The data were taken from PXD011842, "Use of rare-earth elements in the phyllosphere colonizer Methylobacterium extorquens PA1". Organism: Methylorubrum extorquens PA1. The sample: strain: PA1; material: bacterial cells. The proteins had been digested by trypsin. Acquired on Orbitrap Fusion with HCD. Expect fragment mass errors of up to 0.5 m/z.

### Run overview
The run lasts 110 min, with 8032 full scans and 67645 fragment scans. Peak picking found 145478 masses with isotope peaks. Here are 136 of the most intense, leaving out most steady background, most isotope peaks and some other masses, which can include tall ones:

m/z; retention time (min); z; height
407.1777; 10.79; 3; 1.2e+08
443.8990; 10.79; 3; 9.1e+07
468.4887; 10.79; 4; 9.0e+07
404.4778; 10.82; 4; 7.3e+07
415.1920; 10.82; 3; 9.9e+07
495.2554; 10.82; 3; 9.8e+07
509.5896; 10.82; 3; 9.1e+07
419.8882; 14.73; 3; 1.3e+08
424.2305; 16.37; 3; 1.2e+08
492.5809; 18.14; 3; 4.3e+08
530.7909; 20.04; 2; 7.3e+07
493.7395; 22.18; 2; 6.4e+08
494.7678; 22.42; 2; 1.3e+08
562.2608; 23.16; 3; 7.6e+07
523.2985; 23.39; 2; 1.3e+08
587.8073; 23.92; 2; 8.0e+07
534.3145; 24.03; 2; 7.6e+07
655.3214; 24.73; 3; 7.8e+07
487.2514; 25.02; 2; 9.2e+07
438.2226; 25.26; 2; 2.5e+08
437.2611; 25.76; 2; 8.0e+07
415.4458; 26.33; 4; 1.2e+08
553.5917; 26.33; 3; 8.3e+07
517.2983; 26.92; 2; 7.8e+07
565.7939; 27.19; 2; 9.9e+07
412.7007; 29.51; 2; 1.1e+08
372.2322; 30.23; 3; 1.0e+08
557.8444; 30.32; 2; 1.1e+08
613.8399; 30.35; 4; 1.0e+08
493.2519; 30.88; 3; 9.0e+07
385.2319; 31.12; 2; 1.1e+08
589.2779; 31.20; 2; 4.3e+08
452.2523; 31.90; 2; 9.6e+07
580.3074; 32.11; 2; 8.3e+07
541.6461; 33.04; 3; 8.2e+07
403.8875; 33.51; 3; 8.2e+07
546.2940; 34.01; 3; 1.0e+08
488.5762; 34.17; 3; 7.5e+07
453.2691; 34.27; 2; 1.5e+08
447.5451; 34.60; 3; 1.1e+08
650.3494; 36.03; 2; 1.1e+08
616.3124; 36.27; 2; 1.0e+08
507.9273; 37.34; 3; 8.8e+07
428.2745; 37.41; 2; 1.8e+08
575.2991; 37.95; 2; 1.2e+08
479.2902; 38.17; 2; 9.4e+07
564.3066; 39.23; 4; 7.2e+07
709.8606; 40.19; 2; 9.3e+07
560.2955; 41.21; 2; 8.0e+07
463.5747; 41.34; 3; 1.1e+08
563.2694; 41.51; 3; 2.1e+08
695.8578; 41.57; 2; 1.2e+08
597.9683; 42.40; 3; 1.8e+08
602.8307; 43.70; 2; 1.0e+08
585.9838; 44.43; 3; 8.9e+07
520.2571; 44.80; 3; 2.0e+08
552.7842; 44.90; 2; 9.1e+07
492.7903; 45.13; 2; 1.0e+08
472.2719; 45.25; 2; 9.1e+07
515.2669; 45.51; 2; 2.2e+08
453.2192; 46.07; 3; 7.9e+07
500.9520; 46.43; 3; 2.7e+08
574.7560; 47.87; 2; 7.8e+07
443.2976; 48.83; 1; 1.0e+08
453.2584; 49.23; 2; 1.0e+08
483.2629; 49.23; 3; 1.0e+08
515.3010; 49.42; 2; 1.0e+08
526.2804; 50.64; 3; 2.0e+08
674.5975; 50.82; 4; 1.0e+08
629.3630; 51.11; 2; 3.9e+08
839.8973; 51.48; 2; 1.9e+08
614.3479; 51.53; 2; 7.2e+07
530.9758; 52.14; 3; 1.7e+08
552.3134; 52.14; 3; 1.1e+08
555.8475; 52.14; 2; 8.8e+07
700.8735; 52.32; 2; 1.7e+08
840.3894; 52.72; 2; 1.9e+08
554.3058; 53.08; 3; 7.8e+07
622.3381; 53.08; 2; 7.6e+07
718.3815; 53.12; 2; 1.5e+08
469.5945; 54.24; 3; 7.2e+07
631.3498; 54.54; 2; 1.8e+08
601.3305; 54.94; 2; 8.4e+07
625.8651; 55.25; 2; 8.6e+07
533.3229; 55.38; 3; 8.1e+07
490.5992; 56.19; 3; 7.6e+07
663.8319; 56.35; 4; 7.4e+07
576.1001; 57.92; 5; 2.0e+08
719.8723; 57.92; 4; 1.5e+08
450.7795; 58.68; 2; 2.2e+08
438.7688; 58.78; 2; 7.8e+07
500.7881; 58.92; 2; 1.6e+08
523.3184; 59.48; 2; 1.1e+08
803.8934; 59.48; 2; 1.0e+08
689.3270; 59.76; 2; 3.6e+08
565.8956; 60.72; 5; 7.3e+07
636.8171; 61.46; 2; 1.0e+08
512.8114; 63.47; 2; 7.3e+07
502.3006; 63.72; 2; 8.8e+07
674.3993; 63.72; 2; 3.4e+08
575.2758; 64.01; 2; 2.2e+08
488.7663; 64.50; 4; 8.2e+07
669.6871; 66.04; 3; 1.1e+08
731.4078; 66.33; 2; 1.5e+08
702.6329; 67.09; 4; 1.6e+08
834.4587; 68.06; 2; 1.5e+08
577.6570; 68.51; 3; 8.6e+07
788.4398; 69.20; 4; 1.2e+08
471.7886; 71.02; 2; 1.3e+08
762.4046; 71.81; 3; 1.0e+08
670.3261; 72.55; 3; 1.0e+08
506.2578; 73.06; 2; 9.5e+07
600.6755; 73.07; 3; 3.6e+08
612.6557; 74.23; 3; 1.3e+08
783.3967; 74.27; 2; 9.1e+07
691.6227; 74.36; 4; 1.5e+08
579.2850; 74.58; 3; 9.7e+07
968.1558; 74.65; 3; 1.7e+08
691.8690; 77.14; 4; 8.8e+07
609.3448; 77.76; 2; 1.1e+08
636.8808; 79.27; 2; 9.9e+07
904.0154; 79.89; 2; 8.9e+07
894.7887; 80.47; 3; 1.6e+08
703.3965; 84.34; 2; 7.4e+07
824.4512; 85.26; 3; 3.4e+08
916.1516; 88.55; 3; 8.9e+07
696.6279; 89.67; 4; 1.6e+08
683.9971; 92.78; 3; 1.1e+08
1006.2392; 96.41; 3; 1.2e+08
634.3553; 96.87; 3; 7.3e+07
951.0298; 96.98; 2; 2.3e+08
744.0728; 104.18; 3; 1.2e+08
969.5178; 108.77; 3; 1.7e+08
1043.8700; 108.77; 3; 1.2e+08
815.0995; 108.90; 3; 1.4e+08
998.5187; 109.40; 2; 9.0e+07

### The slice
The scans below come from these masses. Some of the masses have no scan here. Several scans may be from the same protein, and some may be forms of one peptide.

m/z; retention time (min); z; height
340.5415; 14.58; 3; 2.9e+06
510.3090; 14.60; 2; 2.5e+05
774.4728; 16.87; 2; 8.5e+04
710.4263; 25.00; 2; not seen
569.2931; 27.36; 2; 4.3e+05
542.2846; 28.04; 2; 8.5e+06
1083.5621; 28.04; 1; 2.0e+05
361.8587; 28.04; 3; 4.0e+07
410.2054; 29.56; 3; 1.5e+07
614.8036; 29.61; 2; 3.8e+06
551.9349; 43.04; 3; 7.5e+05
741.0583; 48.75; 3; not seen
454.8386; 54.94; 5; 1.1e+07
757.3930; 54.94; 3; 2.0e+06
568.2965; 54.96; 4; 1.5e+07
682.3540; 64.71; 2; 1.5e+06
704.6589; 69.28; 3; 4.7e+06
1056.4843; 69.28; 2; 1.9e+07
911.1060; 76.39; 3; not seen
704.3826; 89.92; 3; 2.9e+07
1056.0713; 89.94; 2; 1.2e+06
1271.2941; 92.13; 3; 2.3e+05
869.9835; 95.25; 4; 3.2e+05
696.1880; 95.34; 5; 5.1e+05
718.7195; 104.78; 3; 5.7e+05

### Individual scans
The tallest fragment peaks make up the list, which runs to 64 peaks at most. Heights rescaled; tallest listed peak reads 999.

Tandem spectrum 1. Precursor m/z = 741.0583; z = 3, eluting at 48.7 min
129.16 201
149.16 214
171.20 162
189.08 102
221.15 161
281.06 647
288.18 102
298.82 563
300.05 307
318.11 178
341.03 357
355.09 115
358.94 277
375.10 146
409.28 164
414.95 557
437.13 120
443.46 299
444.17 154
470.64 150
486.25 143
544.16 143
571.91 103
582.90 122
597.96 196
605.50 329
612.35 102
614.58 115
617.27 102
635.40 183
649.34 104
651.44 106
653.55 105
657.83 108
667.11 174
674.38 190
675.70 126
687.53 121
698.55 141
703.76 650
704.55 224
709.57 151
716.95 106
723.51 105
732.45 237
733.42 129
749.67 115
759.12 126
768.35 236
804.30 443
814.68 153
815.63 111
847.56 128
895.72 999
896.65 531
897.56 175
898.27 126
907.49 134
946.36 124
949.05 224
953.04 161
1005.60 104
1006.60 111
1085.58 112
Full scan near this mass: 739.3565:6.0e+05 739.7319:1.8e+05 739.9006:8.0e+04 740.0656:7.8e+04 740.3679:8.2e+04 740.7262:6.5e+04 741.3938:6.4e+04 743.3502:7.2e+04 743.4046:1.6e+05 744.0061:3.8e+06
Proposed peptide: no peptide assigned

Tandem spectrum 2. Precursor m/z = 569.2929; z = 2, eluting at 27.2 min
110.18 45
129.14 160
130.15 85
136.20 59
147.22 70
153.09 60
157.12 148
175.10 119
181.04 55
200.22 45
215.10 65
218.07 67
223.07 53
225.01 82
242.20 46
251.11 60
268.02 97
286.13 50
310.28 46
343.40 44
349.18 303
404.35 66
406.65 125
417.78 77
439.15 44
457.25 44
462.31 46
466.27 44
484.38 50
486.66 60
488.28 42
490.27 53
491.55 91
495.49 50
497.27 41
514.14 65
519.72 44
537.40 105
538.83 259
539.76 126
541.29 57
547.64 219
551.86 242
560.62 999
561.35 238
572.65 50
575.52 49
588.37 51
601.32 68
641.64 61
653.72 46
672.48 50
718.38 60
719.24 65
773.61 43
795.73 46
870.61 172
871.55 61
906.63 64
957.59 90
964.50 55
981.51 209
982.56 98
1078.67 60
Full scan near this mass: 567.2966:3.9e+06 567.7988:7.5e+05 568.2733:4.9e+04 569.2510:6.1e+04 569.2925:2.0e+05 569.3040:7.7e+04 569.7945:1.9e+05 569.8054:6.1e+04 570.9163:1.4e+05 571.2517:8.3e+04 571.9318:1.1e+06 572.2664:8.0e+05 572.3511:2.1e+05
Proposed peptide: RPAFEAYAGR, almost certain
Ion assignments:
ion	m/z
a1+	129.14
imm(Y)	136.20
y1-H2O+	157.12
y1+	175.10
y2-NH3+	215.10
y3-NH3+	286.13
y4+	466.27
y9++	491.55
y5+	537.40
parent-H2O++	560.62
b5+	601.32
b6+	672.48
b8+	906.63
y9-NH3+	964.50
y9+	981.51
y9+ iso1	982.56

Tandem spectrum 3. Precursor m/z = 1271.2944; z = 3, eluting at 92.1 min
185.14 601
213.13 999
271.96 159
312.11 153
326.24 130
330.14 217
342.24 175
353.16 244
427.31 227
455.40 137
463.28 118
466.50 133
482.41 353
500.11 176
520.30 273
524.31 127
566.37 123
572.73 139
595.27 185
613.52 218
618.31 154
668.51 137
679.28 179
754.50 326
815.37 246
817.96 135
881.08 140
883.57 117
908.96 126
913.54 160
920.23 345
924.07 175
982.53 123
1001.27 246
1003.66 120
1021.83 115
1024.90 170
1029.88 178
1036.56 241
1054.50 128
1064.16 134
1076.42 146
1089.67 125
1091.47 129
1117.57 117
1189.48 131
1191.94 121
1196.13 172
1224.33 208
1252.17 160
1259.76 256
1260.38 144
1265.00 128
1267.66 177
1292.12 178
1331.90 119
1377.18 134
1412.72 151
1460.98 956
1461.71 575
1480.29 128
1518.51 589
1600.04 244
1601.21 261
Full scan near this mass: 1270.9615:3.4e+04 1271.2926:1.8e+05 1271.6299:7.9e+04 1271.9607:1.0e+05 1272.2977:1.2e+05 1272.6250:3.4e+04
Proposed peptide: unassigned

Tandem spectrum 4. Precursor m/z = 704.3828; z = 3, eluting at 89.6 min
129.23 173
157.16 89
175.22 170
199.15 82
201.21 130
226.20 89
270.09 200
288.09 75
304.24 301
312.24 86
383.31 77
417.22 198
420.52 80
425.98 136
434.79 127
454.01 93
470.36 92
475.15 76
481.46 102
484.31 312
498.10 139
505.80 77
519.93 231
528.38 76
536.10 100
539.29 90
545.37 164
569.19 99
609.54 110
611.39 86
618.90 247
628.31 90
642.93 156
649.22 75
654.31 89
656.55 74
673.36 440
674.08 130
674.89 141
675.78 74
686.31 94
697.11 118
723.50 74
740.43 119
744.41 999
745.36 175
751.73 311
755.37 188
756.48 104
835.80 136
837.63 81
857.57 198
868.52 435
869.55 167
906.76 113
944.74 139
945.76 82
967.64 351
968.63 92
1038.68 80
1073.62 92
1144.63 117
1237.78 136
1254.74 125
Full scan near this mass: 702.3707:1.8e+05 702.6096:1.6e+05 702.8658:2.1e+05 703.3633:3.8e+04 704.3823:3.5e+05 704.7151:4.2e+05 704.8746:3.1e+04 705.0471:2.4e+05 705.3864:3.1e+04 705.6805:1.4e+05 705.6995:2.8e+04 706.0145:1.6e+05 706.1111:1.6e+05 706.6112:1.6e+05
Proposed peptide: KPEIDATLVAESIAQQLER, almost certain
Ion assignments:
ion	m/z
y1-H2O+	157.16
y1+	175.22
b2+	226.20
y2+	304.24
y3+	417.22
b8++	434.79
b9++	484.31
b10++	519.93
y4+	545.37
b12-H2O++	618.90
b6+	654.31
y5+	673.36
y6+	744.41
y6+ iso1	745.36
b7+	755.37
b7+ iso1	756.48
y7+	857.57
b8+	868.52
b8+ iso1	869.55
b9+	967.64
b9+ iso1	968.63
b10+	1038.68
y9+	1073.62
y10+	1144.63
b12+	1254.74

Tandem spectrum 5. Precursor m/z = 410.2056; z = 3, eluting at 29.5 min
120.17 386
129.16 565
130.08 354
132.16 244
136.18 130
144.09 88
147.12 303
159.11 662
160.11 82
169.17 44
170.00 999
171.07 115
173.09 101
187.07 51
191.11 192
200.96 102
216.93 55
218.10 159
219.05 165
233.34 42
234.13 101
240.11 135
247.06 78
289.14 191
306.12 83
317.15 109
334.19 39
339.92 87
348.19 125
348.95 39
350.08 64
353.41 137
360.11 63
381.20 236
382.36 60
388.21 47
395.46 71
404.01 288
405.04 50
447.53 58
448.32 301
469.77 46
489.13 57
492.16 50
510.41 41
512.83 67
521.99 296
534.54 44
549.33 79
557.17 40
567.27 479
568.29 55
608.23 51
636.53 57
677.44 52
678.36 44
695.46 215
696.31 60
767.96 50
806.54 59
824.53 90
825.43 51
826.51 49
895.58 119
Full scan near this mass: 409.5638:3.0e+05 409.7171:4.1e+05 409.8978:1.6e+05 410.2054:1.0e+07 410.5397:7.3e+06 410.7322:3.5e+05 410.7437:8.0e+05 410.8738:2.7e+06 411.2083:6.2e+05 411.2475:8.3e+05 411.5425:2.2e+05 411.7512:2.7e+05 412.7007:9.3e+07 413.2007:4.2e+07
Proposed peptide: WFAEKGEYAK, almost certain
Ion assignments:
ion	m/z
imm(F)	120.17
y1-H2O+	129.16
imm(Y)	136.18
y1+	147.12
imm(W)	159.11
y3++	191.11
y2+	218.10
a2+	306.12
b2+	334.19
y6++ or y9+++	348.19
b6++	360.11
y3+	381.20
y3+ iso1	382.36
y8++	448.32
y4-H2O+	492.16
y9++	521.99
y5+	567.27
y5+ iso1	568.29
y6+	695.46
y6+ iso1	696.31
y7+	824.53
y7+ iso1	825.43
y8+	895.58

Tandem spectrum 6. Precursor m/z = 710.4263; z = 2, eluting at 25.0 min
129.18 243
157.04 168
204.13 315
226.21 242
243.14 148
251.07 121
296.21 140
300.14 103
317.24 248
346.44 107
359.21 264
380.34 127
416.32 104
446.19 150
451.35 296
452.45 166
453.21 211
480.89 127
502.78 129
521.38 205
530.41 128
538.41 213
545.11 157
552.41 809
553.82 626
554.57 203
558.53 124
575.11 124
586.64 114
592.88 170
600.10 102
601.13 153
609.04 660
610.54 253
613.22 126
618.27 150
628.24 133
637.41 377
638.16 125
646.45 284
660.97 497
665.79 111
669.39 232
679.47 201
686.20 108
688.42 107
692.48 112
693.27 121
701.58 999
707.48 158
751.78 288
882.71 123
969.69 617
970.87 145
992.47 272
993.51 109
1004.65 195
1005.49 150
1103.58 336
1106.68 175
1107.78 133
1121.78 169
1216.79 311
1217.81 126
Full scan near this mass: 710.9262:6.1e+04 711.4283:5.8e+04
Proposed peptide: VTIHSGRPGVVIGK, almost certain
Ion assignments:
ion	m/z
y1-H2O+	129.18
y2+	204.13
b3-H2O+	296.21
y3+	317.24
y4+	416.32
b4+	451.35
b5+	538.41
b11++	552.41
y11++	553.82
b12++	609.04
y12++	610.54
b13++	637.41
y13++	660.97
y7+	669.39
parent-H2O++	701.58
y9+	882.71
y10+	969.69
y10+ iso1	970.87
b10+	1004.65
b10+ iso1	1005.49
b11+	1103.58
y11+	1106.68
y11+ iso1	1107.78
b12+	1216.79
b12+ iso1	1217.81

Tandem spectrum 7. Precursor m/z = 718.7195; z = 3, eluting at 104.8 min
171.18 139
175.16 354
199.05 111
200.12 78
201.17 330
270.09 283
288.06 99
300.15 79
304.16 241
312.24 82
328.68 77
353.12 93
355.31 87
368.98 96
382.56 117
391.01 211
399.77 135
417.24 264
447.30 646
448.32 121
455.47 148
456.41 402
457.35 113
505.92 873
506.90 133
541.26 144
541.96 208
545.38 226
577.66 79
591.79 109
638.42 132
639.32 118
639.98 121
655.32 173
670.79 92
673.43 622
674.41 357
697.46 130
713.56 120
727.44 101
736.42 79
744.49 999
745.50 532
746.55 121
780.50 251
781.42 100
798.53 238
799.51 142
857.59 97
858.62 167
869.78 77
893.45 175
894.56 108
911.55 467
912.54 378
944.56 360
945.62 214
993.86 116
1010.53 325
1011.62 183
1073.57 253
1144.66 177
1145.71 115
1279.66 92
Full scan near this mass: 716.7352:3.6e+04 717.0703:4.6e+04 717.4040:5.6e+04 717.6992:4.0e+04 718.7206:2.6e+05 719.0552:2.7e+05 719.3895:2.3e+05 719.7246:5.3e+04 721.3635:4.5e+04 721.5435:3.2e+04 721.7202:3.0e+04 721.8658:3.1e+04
Relative to scan 4, this peptide measures about 43.01 Da heavier. Shared peaks include scan 4's y2+, y3+, y4+, y5+, y6+, y7+, y9+ and y10+. Shifted by that mass, divided by the ion's charge: that scan's b7+ to 798.53, b8+ to 911.55, b8++ to 456.41, b9+ to 1010.53, b9++ to 505.92.
Proposed peptide: (+43.01)-KPEIDATLVAESIAQQLER, about even
Ion assignments:
ion	m/z
y1+	175.16
y2+	304.16
b7++	399.77
y3+	417.24
b8++	456.41
b9++	505.92
b10++	541.26
y4+	545.38
y5+	673.43
y5+ iso1	674.41
y6-NH3+	727.44
y6+	744.49
y6+ iso1	745.50
b7-H2O+	780.50
b7+	798.53
b7+ iso1	799.51
y7+	857.59
b16++	869.78
b8-H2O+	893.45
b8-H2O+ iso1	894.56
b8+	911.55
y8+	944.56
y8+ iso1	945.62
b9+	1010.53
b9+ iso1	1011.62
y9+	1073.57
y10+	1144.66
y10+ iso1	1145.71
b12-H2O+	1279.66

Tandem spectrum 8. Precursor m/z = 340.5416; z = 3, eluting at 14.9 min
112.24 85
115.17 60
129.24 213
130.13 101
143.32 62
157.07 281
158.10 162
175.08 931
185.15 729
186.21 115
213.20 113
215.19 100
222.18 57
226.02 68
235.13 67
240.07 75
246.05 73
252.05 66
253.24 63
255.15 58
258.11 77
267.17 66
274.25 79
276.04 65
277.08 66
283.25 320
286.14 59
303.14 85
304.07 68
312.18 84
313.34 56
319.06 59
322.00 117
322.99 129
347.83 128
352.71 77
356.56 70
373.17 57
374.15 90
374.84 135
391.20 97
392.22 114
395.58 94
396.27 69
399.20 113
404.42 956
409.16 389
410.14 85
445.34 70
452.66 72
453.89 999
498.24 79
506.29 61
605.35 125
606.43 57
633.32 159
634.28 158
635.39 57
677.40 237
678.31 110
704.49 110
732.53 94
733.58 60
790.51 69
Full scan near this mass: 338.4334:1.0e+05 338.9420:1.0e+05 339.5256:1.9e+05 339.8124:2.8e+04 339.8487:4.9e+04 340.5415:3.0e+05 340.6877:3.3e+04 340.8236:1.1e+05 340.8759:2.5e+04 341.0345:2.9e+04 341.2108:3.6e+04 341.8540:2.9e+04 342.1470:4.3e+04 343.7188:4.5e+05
Proposed peptide: IVIERPHR, almost certain
Ion assignments:
ion	m/z
y1-H2O+ or y2++	157.07
y1+	175.08
a2+	185.15
b2+	213.20
y4++	283.25
y7+++	303.14
y2+	312.18
y5++	347.83
y3-H2O+	391.20
y3-NH3+	392.22
y6++	404.42
y3+	409.16
y3+ iso1	410.14
y7++	453.89

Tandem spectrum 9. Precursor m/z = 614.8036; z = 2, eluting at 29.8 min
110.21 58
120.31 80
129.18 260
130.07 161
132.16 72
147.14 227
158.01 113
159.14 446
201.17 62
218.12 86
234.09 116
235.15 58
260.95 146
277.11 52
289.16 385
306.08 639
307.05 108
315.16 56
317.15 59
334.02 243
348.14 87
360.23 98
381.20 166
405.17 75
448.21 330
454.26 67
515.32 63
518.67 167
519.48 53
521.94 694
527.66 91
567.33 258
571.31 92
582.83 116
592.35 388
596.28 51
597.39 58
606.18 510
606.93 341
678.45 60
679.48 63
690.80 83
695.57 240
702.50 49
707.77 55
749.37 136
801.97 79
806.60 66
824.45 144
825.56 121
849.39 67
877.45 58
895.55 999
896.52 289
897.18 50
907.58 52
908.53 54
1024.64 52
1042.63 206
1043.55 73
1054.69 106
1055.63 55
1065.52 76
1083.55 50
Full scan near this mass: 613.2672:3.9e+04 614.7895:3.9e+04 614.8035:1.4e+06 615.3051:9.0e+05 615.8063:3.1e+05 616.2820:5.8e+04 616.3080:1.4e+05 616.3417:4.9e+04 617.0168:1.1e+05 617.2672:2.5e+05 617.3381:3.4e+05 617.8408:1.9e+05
The same neutral mass as scan 5, in a different charge state and at about the same time. Recurring here: that scan's y2+, y3+, y5+, y6+, y7+, y8+, y8++ and y9++.
Proposed peptide: WFAEKGEYAK, almost certain
Ion assignments:
ion	m/z
imm(F)	120.31
y1-H2O+	129.18
y1+	147.14
y2-NH3+	201.17
y2+	218.12
a2+	306.08
b2+	334.02
y6++	348.14
b6++	360.23
y3+	381.20
b3+	405.17
y8++	448.21
y9++	521.94
y5+	567.33
parent-H2O++	606.18
y6-NH3+	678.45
y6+	695.57
b6-NH3+	702.50
y7+	824.45
y8-H2O+	877.45
y8+	895.55
y8+ iso1	896.52
y9-H2O+	1024.64
y9+	1042.63
y9+ iso1	1043.55
b9-NH3+	1065.52

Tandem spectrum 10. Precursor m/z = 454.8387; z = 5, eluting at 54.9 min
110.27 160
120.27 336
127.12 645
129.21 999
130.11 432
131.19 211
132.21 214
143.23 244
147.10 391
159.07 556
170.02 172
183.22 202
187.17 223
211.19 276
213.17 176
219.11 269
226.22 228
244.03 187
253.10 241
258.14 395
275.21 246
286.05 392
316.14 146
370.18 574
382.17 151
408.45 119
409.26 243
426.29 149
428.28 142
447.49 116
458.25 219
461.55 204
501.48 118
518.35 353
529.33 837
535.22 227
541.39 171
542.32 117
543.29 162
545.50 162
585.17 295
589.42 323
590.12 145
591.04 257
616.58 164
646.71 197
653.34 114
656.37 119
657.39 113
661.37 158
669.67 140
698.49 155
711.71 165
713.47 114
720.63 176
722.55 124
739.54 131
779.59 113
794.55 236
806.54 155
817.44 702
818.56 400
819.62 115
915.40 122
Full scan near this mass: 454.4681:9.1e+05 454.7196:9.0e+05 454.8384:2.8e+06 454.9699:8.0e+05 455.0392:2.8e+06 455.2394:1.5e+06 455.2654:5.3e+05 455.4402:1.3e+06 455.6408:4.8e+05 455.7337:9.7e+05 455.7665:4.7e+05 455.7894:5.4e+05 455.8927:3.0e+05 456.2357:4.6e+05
Proposed peptide: VWVFKGEILEHDPMAQDKK, almost certain
Ion assignments:
ion	m/z
imm(F)	120.27
y1+	147.10
imm(W)	159.07
a2+	258.14
y2+	275.21
b2+	286.05
y7++	409.26
y4+	518.35
y9++	535.22
y5+	589.42
y11++	656.37
y7+	817.44
y7+ iso1	818.56
y8-NH3+	915.40

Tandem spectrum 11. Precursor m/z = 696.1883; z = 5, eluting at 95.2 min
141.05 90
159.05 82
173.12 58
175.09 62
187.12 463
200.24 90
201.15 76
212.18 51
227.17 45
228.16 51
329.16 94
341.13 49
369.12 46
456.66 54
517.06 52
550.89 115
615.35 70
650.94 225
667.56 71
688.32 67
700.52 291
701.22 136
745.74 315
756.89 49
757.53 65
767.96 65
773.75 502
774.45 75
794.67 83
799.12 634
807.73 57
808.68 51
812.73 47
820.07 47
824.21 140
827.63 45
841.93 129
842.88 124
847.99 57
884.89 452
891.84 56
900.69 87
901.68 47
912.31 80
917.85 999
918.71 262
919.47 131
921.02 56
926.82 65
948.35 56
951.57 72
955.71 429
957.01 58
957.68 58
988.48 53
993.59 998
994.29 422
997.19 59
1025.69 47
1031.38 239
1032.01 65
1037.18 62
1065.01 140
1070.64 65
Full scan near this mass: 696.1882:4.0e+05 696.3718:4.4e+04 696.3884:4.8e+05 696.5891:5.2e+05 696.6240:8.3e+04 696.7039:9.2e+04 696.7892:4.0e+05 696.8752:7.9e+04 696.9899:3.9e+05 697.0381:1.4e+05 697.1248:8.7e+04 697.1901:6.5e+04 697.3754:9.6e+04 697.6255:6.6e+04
Proposed peptide: ADVTINIVEVRKPEIDATLVAESIAQQLERR, almost certain
Ion assignments:
ion	m/z
a2+	159.05
y1+	175.09
b2+	187.12
y9++	550.89
y11++	650.94
y12++	700.52
y14++	807.73
y22+++	841.93
y23+++	884.89
y7+ or y16++	900.69
y24+++	917.85
b9+	955.71
y26+++	993.59
y28+++	1065.01

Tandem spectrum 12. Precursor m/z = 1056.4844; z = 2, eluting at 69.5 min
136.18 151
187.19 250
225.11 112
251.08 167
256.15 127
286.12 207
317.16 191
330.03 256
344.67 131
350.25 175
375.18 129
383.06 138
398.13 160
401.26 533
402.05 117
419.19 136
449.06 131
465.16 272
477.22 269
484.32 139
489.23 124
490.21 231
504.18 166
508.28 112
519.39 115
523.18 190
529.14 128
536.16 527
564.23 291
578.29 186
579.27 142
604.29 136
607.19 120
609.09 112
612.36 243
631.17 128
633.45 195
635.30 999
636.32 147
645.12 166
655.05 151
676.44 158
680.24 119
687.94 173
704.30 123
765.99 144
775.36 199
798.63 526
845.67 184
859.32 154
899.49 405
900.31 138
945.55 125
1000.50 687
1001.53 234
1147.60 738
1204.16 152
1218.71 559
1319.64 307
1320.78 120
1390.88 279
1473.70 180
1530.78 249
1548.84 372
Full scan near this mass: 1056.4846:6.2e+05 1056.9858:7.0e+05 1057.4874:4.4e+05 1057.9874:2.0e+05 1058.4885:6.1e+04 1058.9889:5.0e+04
Proposed peptide: ADVDYGTATAFTTYGTC(+57.02)GIK, almost certain
Ion assignments:
ion	m/z
imm(Y)	136.18
b2+	187.19
b3+	286.12
y3+	317.16
b4-H2O+	383.06
b4+	401.26
y4+	477.22
a5+	536.16
b5+	564.23
y5+	578.29
y6+	635.30
y6+ iso1	636.32
b7-H2O+	704.30
b8-H2O+	775.36
y7+	798.63
y8+	899.49
y8+ iso1	900.31
y9+	1000.50
y9+ iso1	1001.53
y10+	1147.60
y11+	1218.71
y12+	1319.64
y12+ iso1	1320.78
y13+	1390.88
y14-H2O+	1473.70
y15-H2O+	1530.78
y15+	1548.84

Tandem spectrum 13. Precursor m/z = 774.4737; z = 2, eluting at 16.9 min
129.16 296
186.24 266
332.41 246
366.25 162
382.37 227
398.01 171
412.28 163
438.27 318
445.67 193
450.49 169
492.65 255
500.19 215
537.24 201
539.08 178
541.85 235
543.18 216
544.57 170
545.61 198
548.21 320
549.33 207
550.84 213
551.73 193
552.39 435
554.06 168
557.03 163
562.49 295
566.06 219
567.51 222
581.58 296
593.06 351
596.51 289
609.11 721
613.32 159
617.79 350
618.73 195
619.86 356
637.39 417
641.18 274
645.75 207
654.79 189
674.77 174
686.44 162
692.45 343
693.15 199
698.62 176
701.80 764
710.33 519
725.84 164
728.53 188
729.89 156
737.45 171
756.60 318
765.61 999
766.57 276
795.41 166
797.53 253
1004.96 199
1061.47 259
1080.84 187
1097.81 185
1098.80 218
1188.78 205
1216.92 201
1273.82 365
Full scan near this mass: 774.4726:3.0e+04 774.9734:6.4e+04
Relative to scan 6, this peptide measures about 128.09 Da heavier. Recurring here: scan 6's b11++, b12+ and b13++. Moved by the same mass, divided by the ion's charge: scan 6's y2+ to 332.41 (y3+ here), y4+ to 544.57 (y5+ here), y7+ to 797.53 (y8+ here), y10+ to 1097.81 (y11+ here), y11++ to 617.79 (y12++ here).
Proposed peptide: VTIHSGRPGVVIGKK, almost certain
Ion assignments:
ion	m/z
y1-H2O+	129.16
y3+	332.41
y5+	544.57
b11++	552.39
a6+	567.51
b12++ or y12-H2O++	609.11
y12++	617.79
b13++	637.39
y13++	674.77
b14++	701.80
parent-H2O++	765.61
y8+	797.53
y11+	1097.81
b12+	1216.92
b13+	1273.82

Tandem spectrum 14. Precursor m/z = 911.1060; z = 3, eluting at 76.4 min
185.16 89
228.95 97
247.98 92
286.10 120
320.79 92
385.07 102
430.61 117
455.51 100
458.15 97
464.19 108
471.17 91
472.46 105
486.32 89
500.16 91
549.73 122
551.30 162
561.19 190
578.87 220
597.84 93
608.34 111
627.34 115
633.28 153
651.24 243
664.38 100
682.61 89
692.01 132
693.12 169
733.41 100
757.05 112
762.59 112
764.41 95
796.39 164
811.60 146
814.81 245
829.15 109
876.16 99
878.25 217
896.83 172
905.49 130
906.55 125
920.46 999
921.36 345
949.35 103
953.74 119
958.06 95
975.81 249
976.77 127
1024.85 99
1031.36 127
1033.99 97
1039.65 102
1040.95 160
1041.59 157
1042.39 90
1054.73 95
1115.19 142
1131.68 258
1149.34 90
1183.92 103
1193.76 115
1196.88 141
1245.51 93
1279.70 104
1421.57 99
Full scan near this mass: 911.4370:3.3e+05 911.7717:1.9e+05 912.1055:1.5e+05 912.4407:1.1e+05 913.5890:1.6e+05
Proposed peptide: no peptide assigned

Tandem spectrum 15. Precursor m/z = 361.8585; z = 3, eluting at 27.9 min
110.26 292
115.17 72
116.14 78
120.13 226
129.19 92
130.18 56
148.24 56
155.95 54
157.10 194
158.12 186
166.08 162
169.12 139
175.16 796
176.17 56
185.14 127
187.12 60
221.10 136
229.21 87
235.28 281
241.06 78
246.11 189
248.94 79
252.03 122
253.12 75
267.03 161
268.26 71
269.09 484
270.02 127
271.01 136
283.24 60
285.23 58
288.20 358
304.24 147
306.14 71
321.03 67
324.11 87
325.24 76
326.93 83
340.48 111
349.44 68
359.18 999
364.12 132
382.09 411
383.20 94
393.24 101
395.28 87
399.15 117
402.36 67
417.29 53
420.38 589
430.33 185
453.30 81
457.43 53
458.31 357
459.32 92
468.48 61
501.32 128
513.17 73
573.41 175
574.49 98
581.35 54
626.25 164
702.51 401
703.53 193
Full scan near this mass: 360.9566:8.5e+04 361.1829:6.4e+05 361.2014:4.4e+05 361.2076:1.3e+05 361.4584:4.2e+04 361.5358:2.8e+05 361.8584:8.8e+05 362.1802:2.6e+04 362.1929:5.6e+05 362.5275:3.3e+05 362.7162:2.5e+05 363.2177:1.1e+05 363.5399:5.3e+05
Proposed peptide: LMHEDVAIR, almost certain
Ion assignments:
ion	m/z
imm(H)	110.26
y1-H2O+	157.10
y1+	175.16
y2+	288.20
y3+	359.18
b3-H2O+	364.12
b3+	382.09
b3+ iso1	383.20
b7++	399.15
y7++	420.38
y4+	458.31
y4+ iso1	459.32
y5+	573.41
b5+	626.25
y6+	702.51
y6+ iso1	703.53

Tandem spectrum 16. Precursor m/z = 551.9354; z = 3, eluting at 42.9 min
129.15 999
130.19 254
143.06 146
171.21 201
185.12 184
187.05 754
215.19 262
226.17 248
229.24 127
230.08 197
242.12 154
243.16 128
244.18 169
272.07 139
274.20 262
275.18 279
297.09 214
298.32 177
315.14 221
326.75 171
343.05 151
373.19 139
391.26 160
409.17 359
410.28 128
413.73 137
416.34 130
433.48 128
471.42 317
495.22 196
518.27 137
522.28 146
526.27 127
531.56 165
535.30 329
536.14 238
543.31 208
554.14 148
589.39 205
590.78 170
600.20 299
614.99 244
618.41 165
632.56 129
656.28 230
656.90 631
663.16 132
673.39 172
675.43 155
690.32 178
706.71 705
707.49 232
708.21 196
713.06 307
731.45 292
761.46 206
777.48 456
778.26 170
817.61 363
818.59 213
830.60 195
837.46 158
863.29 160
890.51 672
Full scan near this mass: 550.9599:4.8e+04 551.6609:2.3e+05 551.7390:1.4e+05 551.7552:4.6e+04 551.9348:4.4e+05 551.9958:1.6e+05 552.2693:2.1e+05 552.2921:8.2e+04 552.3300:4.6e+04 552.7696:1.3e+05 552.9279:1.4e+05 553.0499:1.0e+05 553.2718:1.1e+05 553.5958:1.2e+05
Against scan 10, the neutral mass is about 616.37 Da lighter. Recurring here: that scan's y2+, y4+, y5+, y7+, y7++, y9++ and y11++.
Proposed peptide: (+43.01)-GEILEHDPMAQDKK, more likely than not
Ion assignments:
ion	m/z
y1-H2O+	129.15
b2+	230.08
y2+	275.18
a3+	315.14
b3+	343.05
y3-NH3+	373.19
y7++	409.17
y4+	518.27
y9++	535.30
y5+	589.39
y11++	656.28
b12++	690.32
y12++	713.06
y13++	777.48
y7+	817.61
y7+ iso1	818.59
b7+	837.46

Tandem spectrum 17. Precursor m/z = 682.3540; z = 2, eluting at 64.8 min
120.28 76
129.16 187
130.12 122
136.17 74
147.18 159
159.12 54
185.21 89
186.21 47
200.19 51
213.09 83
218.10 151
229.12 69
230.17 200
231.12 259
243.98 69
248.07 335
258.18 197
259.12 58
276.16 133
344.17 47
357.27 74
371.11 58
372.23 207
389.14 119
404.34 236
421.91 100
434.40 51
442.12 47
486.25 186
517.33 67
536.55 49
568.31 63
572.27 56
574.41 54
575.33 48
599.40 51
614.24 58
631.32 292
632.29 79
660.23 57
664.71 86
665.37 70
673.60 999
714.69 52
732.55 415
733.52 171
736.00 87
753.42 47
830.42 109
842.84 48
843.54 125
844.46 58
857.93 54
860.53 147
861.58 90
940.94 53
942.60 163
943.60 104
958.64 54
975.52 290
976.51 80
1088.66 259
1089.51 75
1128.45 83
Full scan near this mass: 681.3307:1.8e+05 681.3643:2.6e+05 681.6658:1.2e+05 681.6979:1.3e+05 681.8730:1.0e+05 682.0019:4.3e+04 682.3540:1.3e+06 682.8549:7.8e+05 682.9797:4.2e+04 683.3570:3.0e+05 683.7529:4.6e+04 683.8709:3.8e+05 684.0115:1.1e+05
Proposed peptide: QFIDQTGGLWAK, almost certain
Ion assignments:
ion	m/z
imm(F)	120.28
y1-H2O+	129.16
y1+	147.18
imm(W)	159.12
y2-H2O+	200.19
y2+	218.10
a2+	248.07
b2-H2O+	258.18
b2+	276.16
b3-NH3+	372.23
b3+	389.14
y3+	404.34
y8-H2O++	421.91
b4-H2O+	486.25
y4+	517.33
y5+	574.41
y6+	631.32
parent-H2O++	673.60
y7+	732.55
b8-NH3+	830.42
y8-NH3+	843.54
y8-NH3+ iso1	844.46
y8+	860.53
y8+ iso1	861.58
b9-H2O+	942.60
y9-NH3+	958.64
y9+	975.52
y9+ iso1	976.51
y10+	1088.66
y10+ iso1	1089.51

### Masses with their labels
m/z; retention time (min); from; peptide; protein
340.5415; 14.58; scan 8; IVIERPHR; rpsC
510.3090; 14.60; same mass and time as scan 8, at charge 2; IVIERPHR; rpsC
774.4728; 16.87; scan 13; VTIHSGRPGVVIGKK; rpsC
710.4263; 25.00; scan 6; VTIHSGRPGVVIGK; rpsC
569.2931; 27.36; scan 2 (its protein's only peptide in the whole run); RPAFEAYAGR; Glutathione S-transferase (A0A1S1P8V9) (rests on one peptide)
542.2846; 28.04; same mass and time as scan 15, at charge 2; LMHEDVAIR; rpsC
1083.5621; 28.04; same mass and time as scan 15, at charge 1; LMHEDVAIR; rpsC
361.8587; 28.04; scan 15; LMHEDVAIR; rpsC
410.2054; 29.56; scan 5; WFAEKGEYAK; rpsC
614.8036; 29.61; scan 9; WFAEKGEYAK; rpsC
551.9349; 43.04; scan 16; (+43.01)-GEILEHDPMAQDKK (uncertain); rpsC, if the peptide is right
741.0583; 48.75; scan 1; unknown; -
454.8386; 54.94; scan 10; VWVFKGEILEHDPMAQDKK; rpsC
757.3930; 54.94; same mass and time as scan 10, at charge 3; VWVFKGEILEHDPMAQDKK; rpsC
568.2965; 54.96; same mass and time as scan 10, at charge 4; VWVFKGEILEHDPMAQDKK; rpsC
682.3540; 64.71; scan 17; QFIDQTGGLWAK; Mext_4280
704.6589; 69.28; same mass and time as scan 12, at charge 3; ADVDYGTATAFTTYGTC(+57.02)GIK; rpsC
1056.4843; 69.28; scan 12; ADVDYGTATAFTTYGTC(+57.02)GIK; rpsC
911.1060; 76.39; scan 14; unknown; -
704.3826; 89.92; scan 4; KPEIDATLVAESIAQQLER; rpsC
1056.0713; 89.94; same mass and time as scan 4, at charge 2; KPEIDATLVAESIAQQLER; rpsC
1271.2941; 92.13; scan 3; unknown; -
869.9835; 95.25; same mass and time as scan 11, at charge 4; ADVTINIVEVRKPEIDATLVAESIAQQLERR; rpsC
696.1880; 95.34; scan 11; ADVTINIVEVRKPEIDATLVAESIAQQLERR; rpsC
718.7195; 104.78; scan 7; (+43.01)-KPEIDATLVAESIAQQLER (uncertain); rpsC, if the peptide is right

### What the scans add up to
- Scans 4, 5, 6, 8, 9, 10, 11, 12, 13 and 15: 9 peptides of Small ribosomal subunit protein uS3 (rpsC, A0A1S1P4Z3, Methylorubrum extorquens). These scans cover residues 22-40, 55-62, 66-80, 97-127 and 180-218 of its 248 residues. Scans 7 and 16 may belong here too.